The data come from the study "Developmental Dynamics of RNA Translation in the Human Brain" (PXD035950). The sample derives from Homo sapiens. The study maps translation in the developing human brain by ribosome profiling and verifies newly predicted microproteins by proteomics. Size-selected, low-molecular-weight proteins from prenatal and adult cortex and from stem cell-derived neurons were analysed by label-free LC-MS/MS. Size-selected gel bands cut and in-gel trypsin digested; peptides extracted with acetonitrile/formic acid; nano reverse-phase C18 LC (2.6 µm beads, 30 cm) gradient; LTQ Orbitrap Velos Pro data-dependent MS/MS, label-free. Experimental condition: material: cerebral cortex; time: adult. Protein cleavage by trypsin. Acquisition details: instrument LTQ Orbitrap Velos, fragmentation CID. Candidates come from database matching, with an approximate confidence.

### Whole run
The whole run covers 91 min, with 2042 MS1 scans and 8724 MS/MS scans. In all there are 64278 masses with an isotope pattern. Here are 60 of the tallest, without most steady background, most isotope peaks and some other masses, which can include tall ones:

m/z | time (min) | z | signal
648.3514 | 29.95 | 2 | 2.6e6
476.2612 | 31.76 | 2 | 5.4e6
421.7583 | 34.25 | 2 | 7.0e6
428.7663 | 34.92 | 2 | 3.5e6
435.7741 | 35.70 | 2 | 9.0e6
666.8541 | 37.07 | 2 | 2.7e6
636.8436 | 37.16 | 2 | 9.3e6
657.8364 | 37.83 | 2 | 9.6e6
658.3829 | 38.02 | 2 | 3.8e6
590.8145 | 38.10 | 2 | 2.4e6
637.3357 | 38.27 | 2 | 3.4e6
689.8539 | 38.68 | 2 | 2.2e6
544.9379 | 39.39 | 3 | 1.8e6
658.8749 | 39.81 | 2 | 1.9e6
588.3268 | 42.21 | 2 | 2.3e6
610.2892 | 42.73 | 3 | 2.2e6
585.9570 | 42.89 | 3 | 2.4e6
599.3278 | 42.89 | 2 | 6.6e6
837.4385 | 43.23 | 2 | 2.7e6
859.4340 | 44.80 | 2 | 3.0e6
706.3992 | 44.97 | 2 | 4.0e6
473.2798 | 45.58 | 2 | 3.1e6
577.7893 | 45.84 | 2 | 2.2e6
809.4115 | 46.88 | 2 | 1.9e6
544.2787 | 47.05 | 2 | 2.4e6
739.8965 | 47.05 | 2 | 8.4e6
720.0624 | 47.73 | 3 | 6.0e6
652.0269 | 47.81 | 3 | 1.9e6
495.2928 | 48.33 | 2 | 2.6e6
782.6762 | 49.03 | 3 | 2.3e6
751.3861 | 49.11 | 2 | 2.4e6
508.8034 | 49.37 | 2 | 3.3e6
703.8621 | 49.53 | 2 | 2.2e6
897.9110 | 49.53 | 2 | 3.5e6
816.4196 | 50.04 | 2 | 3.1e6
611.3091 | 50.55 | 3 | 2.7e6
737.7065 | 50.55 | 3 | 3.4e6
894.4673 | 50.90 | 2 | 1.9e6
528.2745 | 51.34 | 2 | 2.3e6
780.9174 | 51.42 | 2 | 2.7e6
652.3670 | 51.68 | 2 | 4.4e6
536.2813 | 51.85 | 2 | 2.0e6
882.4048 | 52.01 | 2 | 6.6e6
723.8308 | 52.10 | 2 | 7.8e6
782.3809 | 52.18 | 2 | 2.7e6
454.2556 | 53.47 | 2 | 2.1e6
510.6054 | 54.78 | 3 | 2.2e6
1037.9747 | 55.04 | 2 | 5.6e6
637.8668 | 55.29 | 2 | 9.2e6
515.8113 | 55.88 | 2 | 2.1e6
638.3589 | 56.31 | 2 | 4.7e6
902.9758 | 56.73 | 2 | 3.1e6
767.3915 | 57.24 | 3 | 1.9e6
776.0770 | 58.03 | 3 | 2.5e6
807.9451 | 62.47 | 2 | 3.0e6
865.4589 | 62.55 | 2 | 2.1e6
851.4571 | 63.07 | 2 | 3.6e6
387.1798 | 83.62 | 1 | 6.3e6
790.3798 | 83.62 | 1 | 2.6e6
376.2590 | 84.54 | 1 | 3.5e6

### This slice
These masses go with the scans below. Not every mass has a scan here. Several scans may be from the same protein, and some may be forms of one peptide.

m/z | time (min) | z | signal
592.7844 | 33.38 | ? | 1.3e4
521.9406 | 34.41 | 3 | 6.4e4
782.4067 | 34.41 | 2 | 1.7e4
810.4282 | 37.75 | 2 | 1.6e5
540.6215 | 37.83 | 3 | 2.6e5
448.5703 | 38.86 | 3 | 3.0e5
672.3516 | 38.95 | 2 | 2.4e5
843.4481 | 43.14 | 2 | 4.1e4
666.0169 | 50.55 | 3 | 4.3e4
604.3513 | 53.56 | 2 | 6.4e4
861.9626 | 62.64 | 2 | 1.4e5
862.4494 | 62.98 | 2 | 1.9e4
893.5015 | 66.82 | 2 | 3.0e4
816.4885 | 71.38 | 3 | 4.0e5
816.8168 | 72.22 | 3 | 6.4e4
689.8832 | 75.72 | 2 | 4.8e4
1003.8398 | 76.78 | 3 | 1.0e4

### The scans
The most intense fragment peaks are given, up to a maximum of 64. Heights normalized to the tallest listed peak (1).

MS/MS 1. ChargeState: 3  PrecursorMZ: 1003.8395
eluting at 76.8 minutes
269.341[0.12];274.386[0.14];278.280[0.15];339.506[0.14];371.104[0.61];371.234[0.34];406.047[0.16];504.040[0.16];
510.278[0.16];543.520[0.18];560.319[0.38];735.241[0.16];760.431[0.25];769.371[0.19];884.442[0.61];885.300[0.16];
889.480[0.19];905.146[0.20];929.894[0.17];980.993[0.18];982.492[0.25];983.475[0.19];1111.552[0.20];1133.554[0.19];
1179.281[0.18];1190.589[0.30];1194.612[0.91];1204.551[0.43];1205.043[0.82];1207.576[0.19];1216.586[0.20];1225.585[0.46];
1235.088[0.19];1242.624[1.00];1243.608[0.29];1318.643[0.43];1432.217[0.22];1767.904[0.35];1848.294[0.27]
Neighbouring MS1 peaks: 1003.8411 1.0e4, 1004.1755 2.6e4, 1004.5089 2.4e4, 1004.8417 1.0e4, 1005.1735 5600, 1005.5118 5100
Proposed sequence: SGERQ[Deamidated]PIQITMPFTDIGTFETVWQVK (65%) or SGERQPIQ[Deamidated]ITMPFTDIGTFETVWQVK (15%)
Too few site-determining ions to place the modification firmly.
What each peak is (best match):
  560.319 y4
  760.431 y6
  889.480 y7
  1194.612 y10
  1767.904 y15
  884.442 y15 2+
  769.371 b7
  1111.552 b10
  1242.624 b11
  1225.585 b22 2+
  1318.643 b23 2+
  1432.217 b25 2+
  1216.586 b22-H2O 2+

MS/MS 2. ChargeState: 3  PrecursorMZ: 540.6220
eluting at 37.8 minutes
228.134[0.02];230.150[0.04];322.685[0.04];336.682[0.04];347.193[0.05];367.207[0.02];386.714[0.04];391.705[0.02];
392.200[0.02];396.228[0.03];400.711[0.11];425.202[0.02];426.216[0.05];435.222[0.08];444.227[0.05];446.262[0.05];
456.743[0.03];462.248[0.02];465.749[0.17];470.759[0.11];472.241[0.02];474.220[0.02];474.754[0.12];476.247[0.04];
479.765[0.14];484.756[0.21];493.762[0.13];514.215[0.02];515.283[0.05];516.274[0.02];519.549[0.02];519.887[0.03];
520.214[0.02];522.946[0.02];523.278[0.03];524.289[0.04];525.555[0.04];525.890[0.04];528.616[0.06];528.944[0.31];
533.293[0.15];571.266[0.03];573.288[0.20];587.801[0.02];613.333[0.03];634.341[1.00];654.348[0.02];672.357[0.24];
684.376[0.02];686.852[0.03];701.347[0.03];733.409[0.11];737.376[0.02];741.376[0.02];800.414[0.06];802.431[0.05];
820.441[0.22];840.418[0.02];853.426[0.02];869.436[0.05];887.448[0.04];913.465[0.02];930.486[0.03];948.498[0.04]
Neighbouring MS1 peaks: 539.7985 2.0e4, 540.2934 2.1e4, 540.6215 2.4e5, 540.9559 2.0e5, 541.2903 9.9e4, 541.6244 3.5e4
Proposed sequence: TKEN[Deamidated]VVQSVTSVAEK (98%)
What each peak is:
  347.193 y3
  446.262 y4
  533.293 y5
  634.341 y6
  733.409 y7
  367.207 y7 2+
  820.441 y8
  948.498 y9
  474.754 y9 2+
  524.289 y10 2+
  230.150 b2
  474.220 b4
  573.288 b5
  672.357 b6
  336.682 b6 2+
  800.414 b7
  400.711 b7 2+
  887.448 b8
  444.227 b8 2+
  493.762 b9 2+
  587.801 b11 2+
  737.376 b14 2+
  515.283 y5-H2O
  802.431 y8-H2O
  930.486 y9-H2O
  465.749 y9-H2O 2+
  686.852 y13-H2O 2+
  654.348 b6-H2O
  391.705 b7-H2O 2+
  392.200 b7-NH3 2+
  869.436 b8-H2O
  435.222 b8-H2O 2+
  484.756 b9-H2O 2+
  228.134 int(VQ)
  472.241 int(KEN[Deamidated]V)

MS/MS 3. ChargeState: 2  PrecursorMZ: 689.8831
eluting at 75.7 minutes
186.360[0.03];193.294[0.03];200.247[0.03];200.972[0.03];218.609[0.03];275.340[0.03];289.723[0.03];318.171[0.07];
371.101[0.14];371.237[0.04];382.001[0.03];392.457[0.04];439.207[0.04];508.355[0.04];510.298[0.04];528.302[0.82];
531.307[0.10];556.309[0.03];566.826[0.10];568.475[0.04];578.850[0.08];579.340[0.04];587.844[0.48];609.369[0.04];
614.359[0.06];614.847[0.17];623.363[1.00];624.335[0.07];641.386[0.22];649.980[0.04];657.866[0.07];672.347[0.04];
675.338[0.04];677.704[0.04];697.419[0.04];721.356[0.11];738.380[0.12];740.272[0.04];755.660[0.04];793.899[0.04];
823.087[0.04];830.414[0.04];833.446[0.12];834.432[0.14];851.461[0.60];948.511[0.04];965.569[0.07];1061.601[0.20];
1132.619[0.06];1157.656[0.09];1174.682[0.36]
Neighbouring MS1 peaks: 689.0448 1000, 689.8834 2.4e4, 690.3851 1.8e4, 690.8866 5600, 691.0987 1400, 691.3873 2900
Proposed sequence: EGGLGPLNIPLLAD (98%)
What each peak is:
  528.302 y5
  641.386 y6
  965.569 y9
  624.335 b7
  738.380 b8
  851.461 b9
  948.511 b10
  1061.601 b11
  1174.682 b12
  510.298 y5-H2O
  721.356 b8-NH3
  833.446 b9-H2O
  834.432 b9-NH3
  1157.656 b12-NH3

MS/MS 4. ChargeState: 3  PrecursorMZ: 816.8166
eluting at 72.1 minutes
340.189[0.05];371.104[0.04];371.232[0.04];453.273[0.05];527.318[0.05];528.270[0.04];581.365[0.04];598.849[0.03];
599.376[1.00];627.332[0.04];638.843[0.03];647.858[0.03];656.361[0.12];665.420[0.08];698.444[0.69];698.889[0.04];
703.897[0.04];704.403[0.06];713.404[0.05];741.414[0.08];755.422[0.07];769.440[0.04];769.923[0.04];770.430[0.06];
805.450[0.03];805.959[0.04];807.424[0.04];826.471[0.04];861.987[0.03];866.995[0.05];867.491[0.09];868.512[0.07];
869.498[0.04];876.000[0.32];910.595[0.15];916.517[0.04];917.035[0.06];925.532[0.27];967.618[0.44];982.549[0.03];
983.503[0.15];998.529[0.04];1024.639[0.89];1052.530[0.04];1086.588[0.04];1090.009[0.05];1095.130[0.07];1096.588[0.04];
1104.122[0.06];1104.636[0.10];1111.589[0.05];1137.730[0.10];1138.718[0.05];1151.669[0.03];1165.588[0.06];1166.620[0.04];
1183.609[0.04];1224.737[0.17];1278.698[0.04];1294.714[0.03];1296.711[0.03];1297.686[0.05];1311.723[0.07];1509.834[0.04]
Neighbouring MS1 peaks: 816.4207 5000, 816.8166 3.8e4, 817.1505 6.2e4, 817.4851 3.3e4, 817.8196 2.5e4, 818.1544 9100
Proposed sequence: IKPSTLQ[Deamidated]VENISIGGVLVPLELK (95%)
What each peak is:
  599.376 y5
  698.444 y6
  910.595 y8
  967.618 y9
  1024.639 y10
  1137.730 y11
  1104.122 y21 2+
  527.318 b5
  769.440 b7
  868.512 b8
  1111.589 b10
  1311.723 b12
  656.361 b12 2+
  741.414 b14 2+
  769.923 b15 2+
  876.000 b17 2+
  925.532 b18 2+
  1095.130 b21 2+
  1151.669 b22 2+
  371.232 y3-H2O
  581.365 y5-H2O
  703.897 b13-H2O 2+
  866.995 b17-H2O 2+
  867.491 b17-NH3 2+
  453.273 int(PLEL)
  627.332 int(PSTLQ[Deamidated]V)
  704.403 b13-H2O 2+ 13C
  770.430 b15 2+ 13C

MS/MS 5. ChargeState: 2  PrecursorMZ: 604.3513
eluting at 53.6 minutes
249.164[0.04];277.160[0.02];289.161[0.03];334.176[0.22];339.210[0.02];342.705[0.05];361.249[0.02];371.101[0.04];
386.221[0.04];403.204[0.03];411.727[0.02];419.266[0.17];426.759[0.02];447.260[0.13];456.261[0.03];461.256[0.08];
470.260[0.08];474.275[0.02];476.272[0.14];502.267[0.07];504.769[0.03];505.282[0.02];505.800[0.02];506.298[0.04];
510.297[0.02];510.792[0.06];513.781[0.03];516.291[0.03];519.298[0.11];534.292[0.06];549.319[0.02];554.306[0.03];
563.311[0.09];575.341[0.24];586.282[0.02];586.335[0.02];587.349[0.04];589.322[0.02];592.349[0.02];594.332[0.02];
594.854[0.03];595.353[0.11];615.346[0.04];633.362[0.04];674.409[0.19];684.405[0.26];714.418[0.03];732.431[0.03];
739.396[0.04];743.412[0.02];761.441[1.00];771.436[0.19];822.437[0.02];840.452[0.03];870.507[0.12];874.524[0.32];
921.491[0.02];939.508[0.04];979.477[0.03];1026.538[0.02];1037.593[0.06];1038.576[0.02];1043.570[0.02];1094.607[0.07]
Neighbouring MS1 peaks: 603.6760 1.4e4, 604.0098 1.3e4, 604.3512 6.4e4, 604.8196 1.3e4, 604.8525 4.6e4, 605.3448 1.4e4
Proposed sequence: LGYISVVDTLK (99%)
What each peak is:
  361.249 y3
  476.272 y4
  575.341 y5
  674.409 y6
  761.441 y7
  874.524 y8
  1037.593 y9
  519.298 y9 2+
  1094.607 y10
  334.176 b3
  447.260 b4
  534.292 b5
  633.362 b6
  732.431 b7
  510.297 y9-H2O 2+
  615.346 b6-H2O
  714.418 b7-H2O
  1043.570 b10-H2O
  419.266 a4
  506.298 a5

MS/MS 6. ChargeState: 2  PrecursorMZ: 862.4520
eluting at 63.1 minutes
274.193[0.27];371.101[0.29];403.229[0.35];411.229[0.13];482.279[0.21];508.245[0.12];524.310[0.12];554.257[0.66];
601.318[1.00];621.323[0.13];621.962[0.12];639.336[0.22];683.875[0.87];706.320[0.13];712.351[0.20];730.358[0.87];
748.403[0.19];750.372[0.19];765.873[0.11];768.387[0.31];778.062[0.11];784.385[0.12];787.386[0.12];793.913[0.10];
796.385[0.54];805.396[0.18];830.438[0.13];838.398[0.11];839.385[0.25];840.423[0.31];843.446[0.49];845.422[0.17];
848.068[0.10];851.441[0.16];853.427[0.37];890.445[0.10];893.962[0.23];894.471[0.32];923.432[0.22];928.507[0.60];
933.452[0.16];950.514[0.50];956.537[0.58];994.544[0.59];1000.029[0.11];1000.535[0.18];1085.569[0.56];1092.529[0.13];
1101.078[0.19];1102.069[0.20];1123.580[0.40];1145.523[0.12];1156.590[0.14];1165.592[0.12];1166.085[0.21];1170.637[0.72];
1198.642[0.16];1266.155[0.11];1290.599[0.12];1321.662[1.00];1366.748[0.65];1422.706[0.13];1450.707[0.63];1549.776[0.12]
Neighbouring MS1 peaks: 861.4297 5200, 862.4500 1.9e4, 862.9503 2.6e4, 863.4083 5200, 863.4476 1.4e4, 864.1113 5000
Proposed sequence: EVEPALELLEPIDQ[Deamidated]K (95%)
What each peak is:
  601.318 y5
  730.358 y6
  843.446 y7
  956.537 y8
  1085.569 y9
  1198.642 y10
  1366.748 y12
  683.875 y12 2+
  748.403 y13 2+
  639.336 b6
  768.387 b7
  994.544 b9
  1123.580 b10
  712.351 y6-H2O
  508.245 b5-H2O
  621.323 b6-H2O
  750.372 b7-H2O
  524.310 int(PALEL)

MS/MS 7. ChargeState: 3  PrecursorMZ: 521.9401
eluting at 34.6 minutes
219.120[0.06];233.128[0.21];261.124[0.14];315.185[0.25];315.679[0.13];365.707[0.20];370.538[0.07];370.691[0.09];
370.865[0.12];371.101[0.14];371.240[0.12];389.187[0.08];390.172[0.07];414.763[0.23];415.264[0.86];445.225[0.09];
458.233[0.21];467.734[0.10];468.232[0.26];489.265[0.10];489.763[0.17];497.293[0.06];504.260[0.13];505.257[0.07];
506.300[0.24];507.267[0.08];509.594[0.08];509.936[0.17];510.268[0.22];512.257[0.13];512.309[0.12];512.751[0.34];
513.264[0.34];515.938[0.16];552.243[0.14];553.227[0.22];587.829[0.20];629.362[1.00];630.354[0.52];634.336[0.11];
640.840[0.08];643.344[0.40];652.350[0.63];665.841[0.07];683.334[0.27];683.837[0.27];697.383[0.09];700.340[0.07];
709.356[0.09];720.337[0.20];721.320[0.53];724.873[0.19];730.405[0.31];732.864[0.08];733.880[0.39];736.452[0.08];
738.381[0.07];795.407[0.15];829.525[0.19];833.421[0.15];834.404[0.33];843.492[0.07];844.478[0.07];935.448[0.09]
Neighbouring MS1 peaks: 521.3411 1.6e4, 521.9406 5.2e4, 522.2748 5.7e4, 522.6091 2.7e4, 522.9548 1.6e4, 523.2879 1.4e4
Proposed sequence: PYQ[Deamidated]YPALTPEQKK (99%)
What each peak is:
  629.362 y5
  315.185 y5 2+
  730.405 y6
  365.707 y6 2+
  843.492 y7
  506.300 y9 2+
  587.829 y10 2+
  652.350 y11 2+
  733.880 y12 2+
  261.124 b2
  390.172 b3
  553.227 b4
  721.320 b6
  834.404 b7
  935.448 b8
  709.356 b12 2+
  497.293 y9-H2O 2+
  643.344 y11-H2O 2+
  724.873 y12-H2O 2+
  700.340 b12-H2O 2+
  233.128 a2
  515.938 p-H2O 3+

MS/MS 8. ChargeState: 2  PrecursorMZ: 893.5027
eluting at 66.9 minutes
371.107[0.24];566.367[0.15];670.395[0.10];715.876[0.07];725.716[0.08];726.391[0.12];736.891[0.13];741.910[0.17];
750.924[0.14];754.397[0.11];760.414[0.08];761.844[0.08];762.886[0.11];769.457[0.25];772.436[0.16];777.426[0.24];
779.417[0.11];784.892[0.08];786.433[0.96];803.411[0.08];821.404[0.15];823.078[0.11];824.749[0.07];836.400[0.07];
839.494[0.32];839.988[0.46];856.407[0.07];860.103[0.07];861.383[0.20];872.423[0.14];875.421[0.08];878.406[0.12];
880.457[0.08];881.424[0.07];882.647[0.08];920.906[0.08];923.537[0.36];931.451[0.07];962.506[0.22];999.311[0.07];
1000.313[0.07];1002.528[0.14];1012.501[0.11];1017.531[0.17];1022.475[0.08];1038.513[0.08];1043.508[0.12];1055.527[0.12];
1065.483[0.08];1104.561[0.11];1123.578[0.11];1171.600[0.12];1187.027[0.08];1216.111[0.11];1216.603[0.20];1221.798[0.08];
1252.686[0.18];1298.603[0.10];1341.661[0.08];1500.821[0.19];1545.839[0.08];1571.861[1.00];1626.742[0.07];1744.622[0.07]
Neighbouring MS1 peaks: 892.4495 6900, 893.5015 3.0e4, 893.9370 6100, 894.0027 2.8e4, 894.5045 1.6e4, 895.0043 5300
Proposed sequence: VETGILRPGMVVTFAPV (55%)
What each peak is:
  1017.531 y10
  769.457 b7
  923.537 b9
  1252.686 b12
  1500.821 b14
  750.924 b14 2+
  1571.861 b15
  786.433 b15 2+
  741.910 b14-H2O 2+
  777.426 b15-H2O 2+

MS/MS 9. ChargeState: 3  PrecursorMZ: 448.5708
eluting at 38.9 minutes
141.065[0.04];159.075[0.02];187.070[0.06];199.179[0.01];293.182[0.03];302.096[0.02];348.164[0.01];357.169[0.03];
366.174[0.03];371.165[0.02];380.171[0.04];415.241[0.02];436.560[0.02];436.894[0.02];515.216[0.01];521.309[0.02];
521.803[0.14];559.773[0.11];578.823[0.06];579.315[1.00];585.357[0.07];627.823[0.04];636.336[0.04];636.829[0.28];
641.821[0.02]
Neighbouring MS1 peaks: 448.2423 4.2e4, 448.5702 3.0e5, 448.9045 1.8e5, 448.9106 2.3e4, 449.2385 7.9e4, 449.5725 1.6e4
Proposed sequence: ADDGRPFPQ[Deamidated]VIK (85%)
What each peak is:
  585.357 y5
  293.182 y5 2+
  415.241 y7 2+
  521.803 y9 2+
  579.315 y10 2+
  636.829 y11 2+
  187.070 b2
  302.096 b3
  515.216 b5
  380.171 b7 2+
  627.823 y11-H2O 2+
  371.165 b7-H2O 2+
  159.075 a2

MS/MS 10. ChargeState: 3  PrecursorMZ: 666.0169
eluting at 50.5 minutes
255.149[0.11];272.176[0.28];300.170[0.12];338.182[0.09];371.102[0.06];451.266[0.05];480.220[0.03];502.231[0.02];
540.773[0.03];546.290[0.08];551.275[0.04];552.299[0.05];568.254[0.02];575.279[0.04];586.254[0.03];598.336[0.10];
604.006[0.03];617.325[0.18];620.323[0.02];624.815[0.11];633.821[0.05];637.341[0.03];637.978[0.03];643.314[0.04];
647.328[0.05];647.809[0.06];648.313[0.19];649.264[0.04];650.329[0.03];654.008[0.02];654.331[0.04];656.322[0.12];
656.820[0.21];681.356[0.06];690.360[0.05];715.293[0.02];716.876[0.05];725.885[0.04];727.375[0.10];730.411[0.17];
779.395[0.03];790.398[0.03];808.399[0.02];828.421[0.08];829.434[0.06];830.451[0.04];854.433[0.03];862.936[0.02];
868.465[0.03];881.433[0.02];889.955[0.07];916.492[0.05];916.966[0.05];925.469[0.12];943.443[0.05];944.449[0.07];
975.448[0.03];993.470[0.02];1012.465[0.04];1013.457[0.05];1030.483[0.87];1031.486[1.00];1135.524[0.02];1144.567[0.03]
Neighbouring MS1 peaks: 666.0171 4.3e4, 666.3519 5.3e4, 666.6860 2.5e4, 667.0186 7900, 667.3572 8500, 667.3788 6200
Proposed sequence: GTLSDEHAGVISVLAQ[Deamidated]QAAK (20%) or GTLSDEHAGVISVLAQQ[Deamidated]AAK (10%)
Too few site-determining ions to place the modification firmly.
What each peak is (best match):
  546.290 y5
  617.325 y6
  730.411 y7
  916.492 y9
  862.936 y17 2+
  540.773 b11 2+
  633.821 b13 2+
  690.360 b14 2+
  725.885 b15 2+
  790.398 b16 2+
  854.433 b17 2+
  889.955 b18 2+
  925.469 b19 2+
  575.279 b12-H2O 2+
  624.815 b13-H2O 2+
  681.356 b14-H2O 2+
  716.876 b15-H2O 2+
  881.433 b18-NH3 2+
  916.966 b19-NH3 2+

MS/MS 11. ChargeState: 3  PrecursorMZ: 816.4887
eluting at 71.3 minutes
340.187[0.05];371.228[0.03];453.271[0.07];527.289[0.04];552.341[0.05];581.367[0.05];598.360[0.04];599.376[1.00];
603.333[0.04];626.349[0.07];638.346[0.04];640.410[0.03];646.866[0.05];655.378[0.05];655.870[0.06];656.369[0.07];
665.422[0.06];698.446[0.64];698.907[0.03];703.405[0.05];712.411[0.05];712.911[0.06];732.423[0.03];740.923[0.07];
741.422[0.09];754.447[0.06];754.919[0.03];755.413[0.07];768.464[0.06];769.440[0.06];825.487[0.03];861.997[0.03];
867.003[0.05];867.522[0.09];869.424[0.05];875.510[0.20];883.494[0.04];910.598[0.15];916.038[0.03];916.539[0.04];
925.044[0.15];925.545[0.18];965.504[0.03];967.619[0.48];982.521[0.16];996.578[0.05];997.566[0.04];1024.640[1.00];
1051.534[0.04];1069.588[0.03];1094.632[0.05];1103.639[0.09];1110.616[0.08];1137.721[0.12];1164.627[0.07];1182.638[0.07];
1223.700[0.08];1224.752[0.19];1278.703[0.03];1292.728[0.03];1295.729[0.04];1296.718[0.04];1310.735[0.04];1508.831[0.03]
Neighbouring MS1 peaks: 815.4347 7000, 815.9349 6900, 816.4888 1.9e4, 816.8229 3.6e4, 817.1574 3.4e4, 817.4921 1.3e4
Against scan 4, this peptide measures about 0.98 Da lighter. The peaks in common include that scan's y5, y6, y8, y9, y10 and y11. Shifted by that mass, divided by the ion's charge: that scan's b7 to 768.464, b8 to 867.522, b10 to 1110.616, b12 to 1310.735, b12 2+ to 655.870.
Proposed sequence: IKPSTLQVENISIGGVLVPLELK (99%)
What each peak is:
  599.376 y5
  698.446 y6
  910.598 y8
  967.619 y9
  1024.640 y10
  1137.721 y11
  1224.752 y12
  1103.639 y21 2+
  768.464 b7
  867.522 b8
  996.578 b9
  1110.616 b10
  1223.700 b11
  1310.735 b12
  655.870 b12 2+
  712.411 b13 2+
  740.923 b14 2+
  769.440 b15 2+
  875.510 b17 2+
  925.044 b18 2+
  1094.632 b21 2+
  371.228 y3-H2O
  581.367 y5-H2O
  1292.728 b12-H2O
  646.866 b12-H2O 2+
  703.405 b13-H2O 2+
  867.003 b17-NH3 2+
  916.038 b18-H2O 2+
  916.539 b18-NH3 2+
  340.187 int(PLE)
  453.271 int(PLEL)
  626.349 int(PSTLQV)
  656.369 b12 2+ 13C
  712.911 b13 2+ 13C
  741.422 b14 2+ 13C
  925.545 b18 2+ 13C

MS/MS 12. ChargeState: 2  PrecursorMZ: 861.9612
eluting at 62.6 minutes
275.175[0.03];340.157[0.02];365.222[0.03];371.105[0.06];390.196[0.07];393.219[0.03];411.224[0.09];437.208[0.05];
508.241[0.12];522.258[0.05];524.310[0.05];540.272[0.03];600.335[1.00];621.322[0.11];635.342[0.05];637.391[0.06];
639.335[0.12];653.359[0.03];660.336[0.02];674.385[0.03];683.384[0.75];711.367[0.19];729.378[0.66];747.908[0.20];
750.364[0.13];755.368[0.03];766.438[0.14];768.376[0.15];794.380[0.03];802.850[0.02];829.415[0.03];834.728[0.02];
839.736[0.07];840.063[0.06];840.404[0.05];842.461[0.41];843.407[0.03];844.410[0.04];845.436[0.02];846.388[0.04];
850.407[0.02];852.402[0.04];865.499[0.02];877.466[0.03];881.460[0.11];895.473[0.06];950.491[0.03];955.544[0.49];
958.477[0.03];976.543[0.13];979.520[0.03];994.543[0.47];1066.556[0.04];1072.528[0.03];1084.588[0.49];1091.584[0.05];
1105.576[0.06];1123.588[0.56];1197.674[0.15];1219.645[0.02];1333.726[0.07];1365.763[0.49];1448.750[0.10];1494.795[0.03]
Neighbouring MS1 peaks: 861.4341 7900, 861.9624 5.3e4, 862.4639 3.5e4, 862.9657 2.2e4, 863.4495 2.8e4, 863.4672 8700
Relative to scan 6, this peptide measures about 0.98 Da lighter. Shared peaks include scan 6's b6, b7, b9 and b10. Moved by the same mass: scan 6's y5 to 600.335, y6 to 729.378, y7 to 842.461, y8 to 955.544, y9 to 1084.588.
Proposed sequence: EVEPALELLEPIDQK (99%)
What each peak is:
  390.196 y3
  600.335 y5
  729.378 y6
  842.461 y7
  955.544 y8
  1084.588 y9
  1197.674 y10
  1365.763 y12
  683.384 y12 2+
  1494.795 y13
  747.908 y13 2+
  639.335 b6
  768.376 b7
  881.460 b8
  994.543 b9
  1123.588 b10
  1333.726 b12
  1448.750 b13
  711.367 y6-H2O
  674.385 y12-H2O 2+
  437.208 b4-H2O
  508.241 b5-H2O
  621.322 b6-H2O
  750.364 b7-H2O
  976.543 b9-H2O
  1105.576 b10-H2O
  411.224 int(EPAL)
  524.310 int(PALEL)
  637.391 int(PALELL)

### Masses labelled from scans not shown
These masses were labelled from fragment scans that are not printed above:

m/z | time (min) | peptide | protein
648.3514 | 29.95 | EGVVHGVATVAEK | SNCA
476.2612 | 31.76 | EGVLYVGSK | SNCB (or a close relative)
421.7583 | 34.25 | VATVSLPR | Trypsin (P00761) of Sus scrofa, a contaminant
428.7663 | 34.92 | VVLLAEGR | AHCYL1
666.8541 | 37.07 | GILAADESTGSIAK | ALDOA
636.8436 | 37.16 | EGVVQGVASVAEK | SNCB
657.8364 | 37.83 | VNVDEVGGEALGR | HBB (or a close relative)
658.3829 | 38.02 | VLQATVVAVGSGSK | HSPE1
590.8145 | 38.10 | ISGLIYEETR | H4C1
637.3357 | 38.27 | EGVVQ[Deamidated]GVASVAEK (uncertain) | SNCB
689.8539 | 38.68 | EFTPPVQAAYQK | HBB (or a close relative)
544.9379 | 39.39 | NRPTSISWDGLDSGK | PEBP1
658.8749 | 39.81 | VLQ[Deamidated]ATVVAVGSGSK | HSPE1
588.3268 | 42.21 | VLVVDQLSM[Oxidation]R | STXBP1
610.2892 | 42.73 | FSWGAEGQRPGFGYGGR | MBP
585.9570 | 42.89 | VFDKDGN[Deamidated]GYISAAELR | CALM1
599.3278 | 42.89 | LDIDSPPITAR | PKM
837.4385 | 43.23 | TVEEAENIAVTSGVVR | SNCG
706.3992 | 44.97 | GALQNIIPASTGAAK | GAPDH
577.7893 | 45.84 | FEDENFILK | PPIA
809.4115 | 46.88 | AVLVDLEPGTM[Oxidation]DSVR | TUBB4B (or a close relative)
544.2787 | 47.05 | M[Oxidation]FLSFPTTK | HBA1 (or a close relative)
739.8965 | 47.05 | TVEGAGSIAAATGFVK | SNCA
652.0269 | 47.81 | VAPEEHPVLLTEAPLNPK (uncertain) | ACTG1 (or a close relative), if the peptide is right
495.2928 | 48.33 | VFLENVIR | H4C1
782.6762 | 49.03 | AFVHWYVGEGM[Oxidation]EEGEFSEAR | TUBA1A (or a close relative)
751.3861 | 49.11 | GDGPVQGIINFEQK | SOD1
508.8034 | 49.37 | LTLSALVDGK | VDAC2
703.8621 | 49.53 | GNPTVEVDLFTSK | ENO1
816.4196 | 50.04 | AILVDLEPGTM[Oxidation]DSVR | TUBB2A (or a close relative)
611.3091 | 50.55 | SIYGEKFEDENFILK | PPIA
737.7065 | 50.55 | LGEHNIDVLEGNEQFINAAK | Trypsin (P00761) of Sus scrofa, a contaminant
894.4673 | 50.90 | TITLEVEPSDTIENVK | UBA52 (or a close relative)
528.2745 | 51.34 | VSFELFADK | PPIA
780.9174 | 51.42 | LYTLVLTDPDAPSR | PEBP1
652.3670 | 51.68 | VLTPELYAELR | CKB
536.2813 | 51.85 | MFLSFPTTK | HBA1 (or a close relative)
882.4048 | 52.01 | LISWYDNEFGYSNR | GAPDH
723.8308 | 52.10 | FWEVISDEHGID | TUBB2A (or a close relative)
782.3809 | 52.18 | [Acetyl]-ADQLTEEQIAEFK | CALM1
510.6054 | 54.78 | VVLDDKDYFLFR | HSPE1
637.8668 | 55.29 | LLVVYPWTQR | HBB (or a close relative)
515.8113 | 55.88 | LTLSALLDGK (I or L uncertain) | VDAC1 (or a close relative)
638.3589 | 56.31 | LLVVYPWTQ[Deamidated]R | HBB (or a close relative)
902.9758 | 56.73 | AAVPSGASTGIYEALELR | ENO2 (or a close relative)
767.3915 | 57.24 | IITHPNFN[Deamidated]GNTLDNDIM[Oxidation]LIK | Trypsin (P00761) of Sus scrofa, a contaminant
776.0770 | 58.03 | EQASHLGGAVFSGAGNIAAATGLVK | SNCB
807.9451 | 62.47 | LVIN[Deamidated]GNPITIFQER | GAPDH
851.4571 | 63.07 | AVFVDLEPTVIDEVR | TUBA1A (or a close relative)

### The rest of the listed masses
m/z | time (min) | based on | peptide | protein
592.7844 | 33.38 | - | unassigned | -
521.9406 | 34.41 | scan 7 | PYQ[Deamidated]YPALTPEQKK | ALDOA
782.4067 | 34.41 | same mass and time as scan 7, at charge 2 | PYQ[Deamidated]YPALTPEQKK | ALDOA
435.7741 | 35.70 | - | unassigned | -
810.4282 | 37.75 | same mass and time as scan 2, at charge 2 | TKEN[Deamidated]VVQSVTSVAEK | SNCG
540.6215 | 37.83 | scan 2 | TKEN[Deamidated]VVQSVTSVAEK | SNCG
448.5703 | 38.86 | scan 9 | ADDGRPFPQ[Deamidated]VIK | ALDOA
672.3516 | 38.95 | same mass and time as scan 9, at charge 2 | ADDGRPFPQ[Deamidated]VIK | ALDOA
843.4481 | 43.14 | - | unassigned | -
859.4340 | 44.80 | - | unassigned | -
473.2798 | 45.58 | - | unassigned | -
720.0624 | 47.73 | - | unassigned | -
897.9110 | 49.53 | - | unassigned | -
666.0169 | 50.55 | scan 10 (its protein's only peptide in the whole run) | GTLSDEHAGVISVLAQ[Deamidated]QAAK (only a guess) | LAMTOR5, if the peptide is right (rests on one peptide)
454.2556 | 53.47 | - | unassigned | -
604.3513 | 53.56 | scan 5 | LGYISVVDTLK | ANK2 (or a close relative)
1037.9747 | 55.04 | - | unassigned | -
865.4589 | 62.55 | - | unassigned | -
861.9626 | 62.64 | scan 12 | EVEPALELLEPIDQK | GDI1
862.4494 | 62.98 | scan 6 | EVEPALELLEPIDQ[Deamidated]K | GDI1
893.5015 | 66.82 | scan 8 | VETGILRPGMVVTFAPV (uncertain) | EEF1A2, if the peptide is right
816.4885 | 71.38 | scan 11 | IKPSTLQVENISIGGVLVPLELK | CNRIP1
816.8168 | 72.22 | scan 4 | IKPSTLQ[Deamidated]VENISIGGVLVPLELK | CNRIP1
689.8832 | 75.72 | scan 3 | EGGLGPLNIPLLAD | PRDX2
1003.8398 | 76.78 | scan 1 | SGERQ[Deamidated]PIQITMPFTDIGTFETVWQVK (uncertain) | CNRIP1, if the peptide is right
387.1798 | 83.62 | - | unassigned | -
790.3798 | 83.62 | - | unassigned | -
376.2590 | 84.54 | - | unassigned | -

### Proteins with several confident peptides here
- Scans 7 and 9: 2 peptides of Fructose-bisphosphate aldolase A (ALDOA, P04075). These scans cover residues 2-14 and 88-99 of its 364 residues.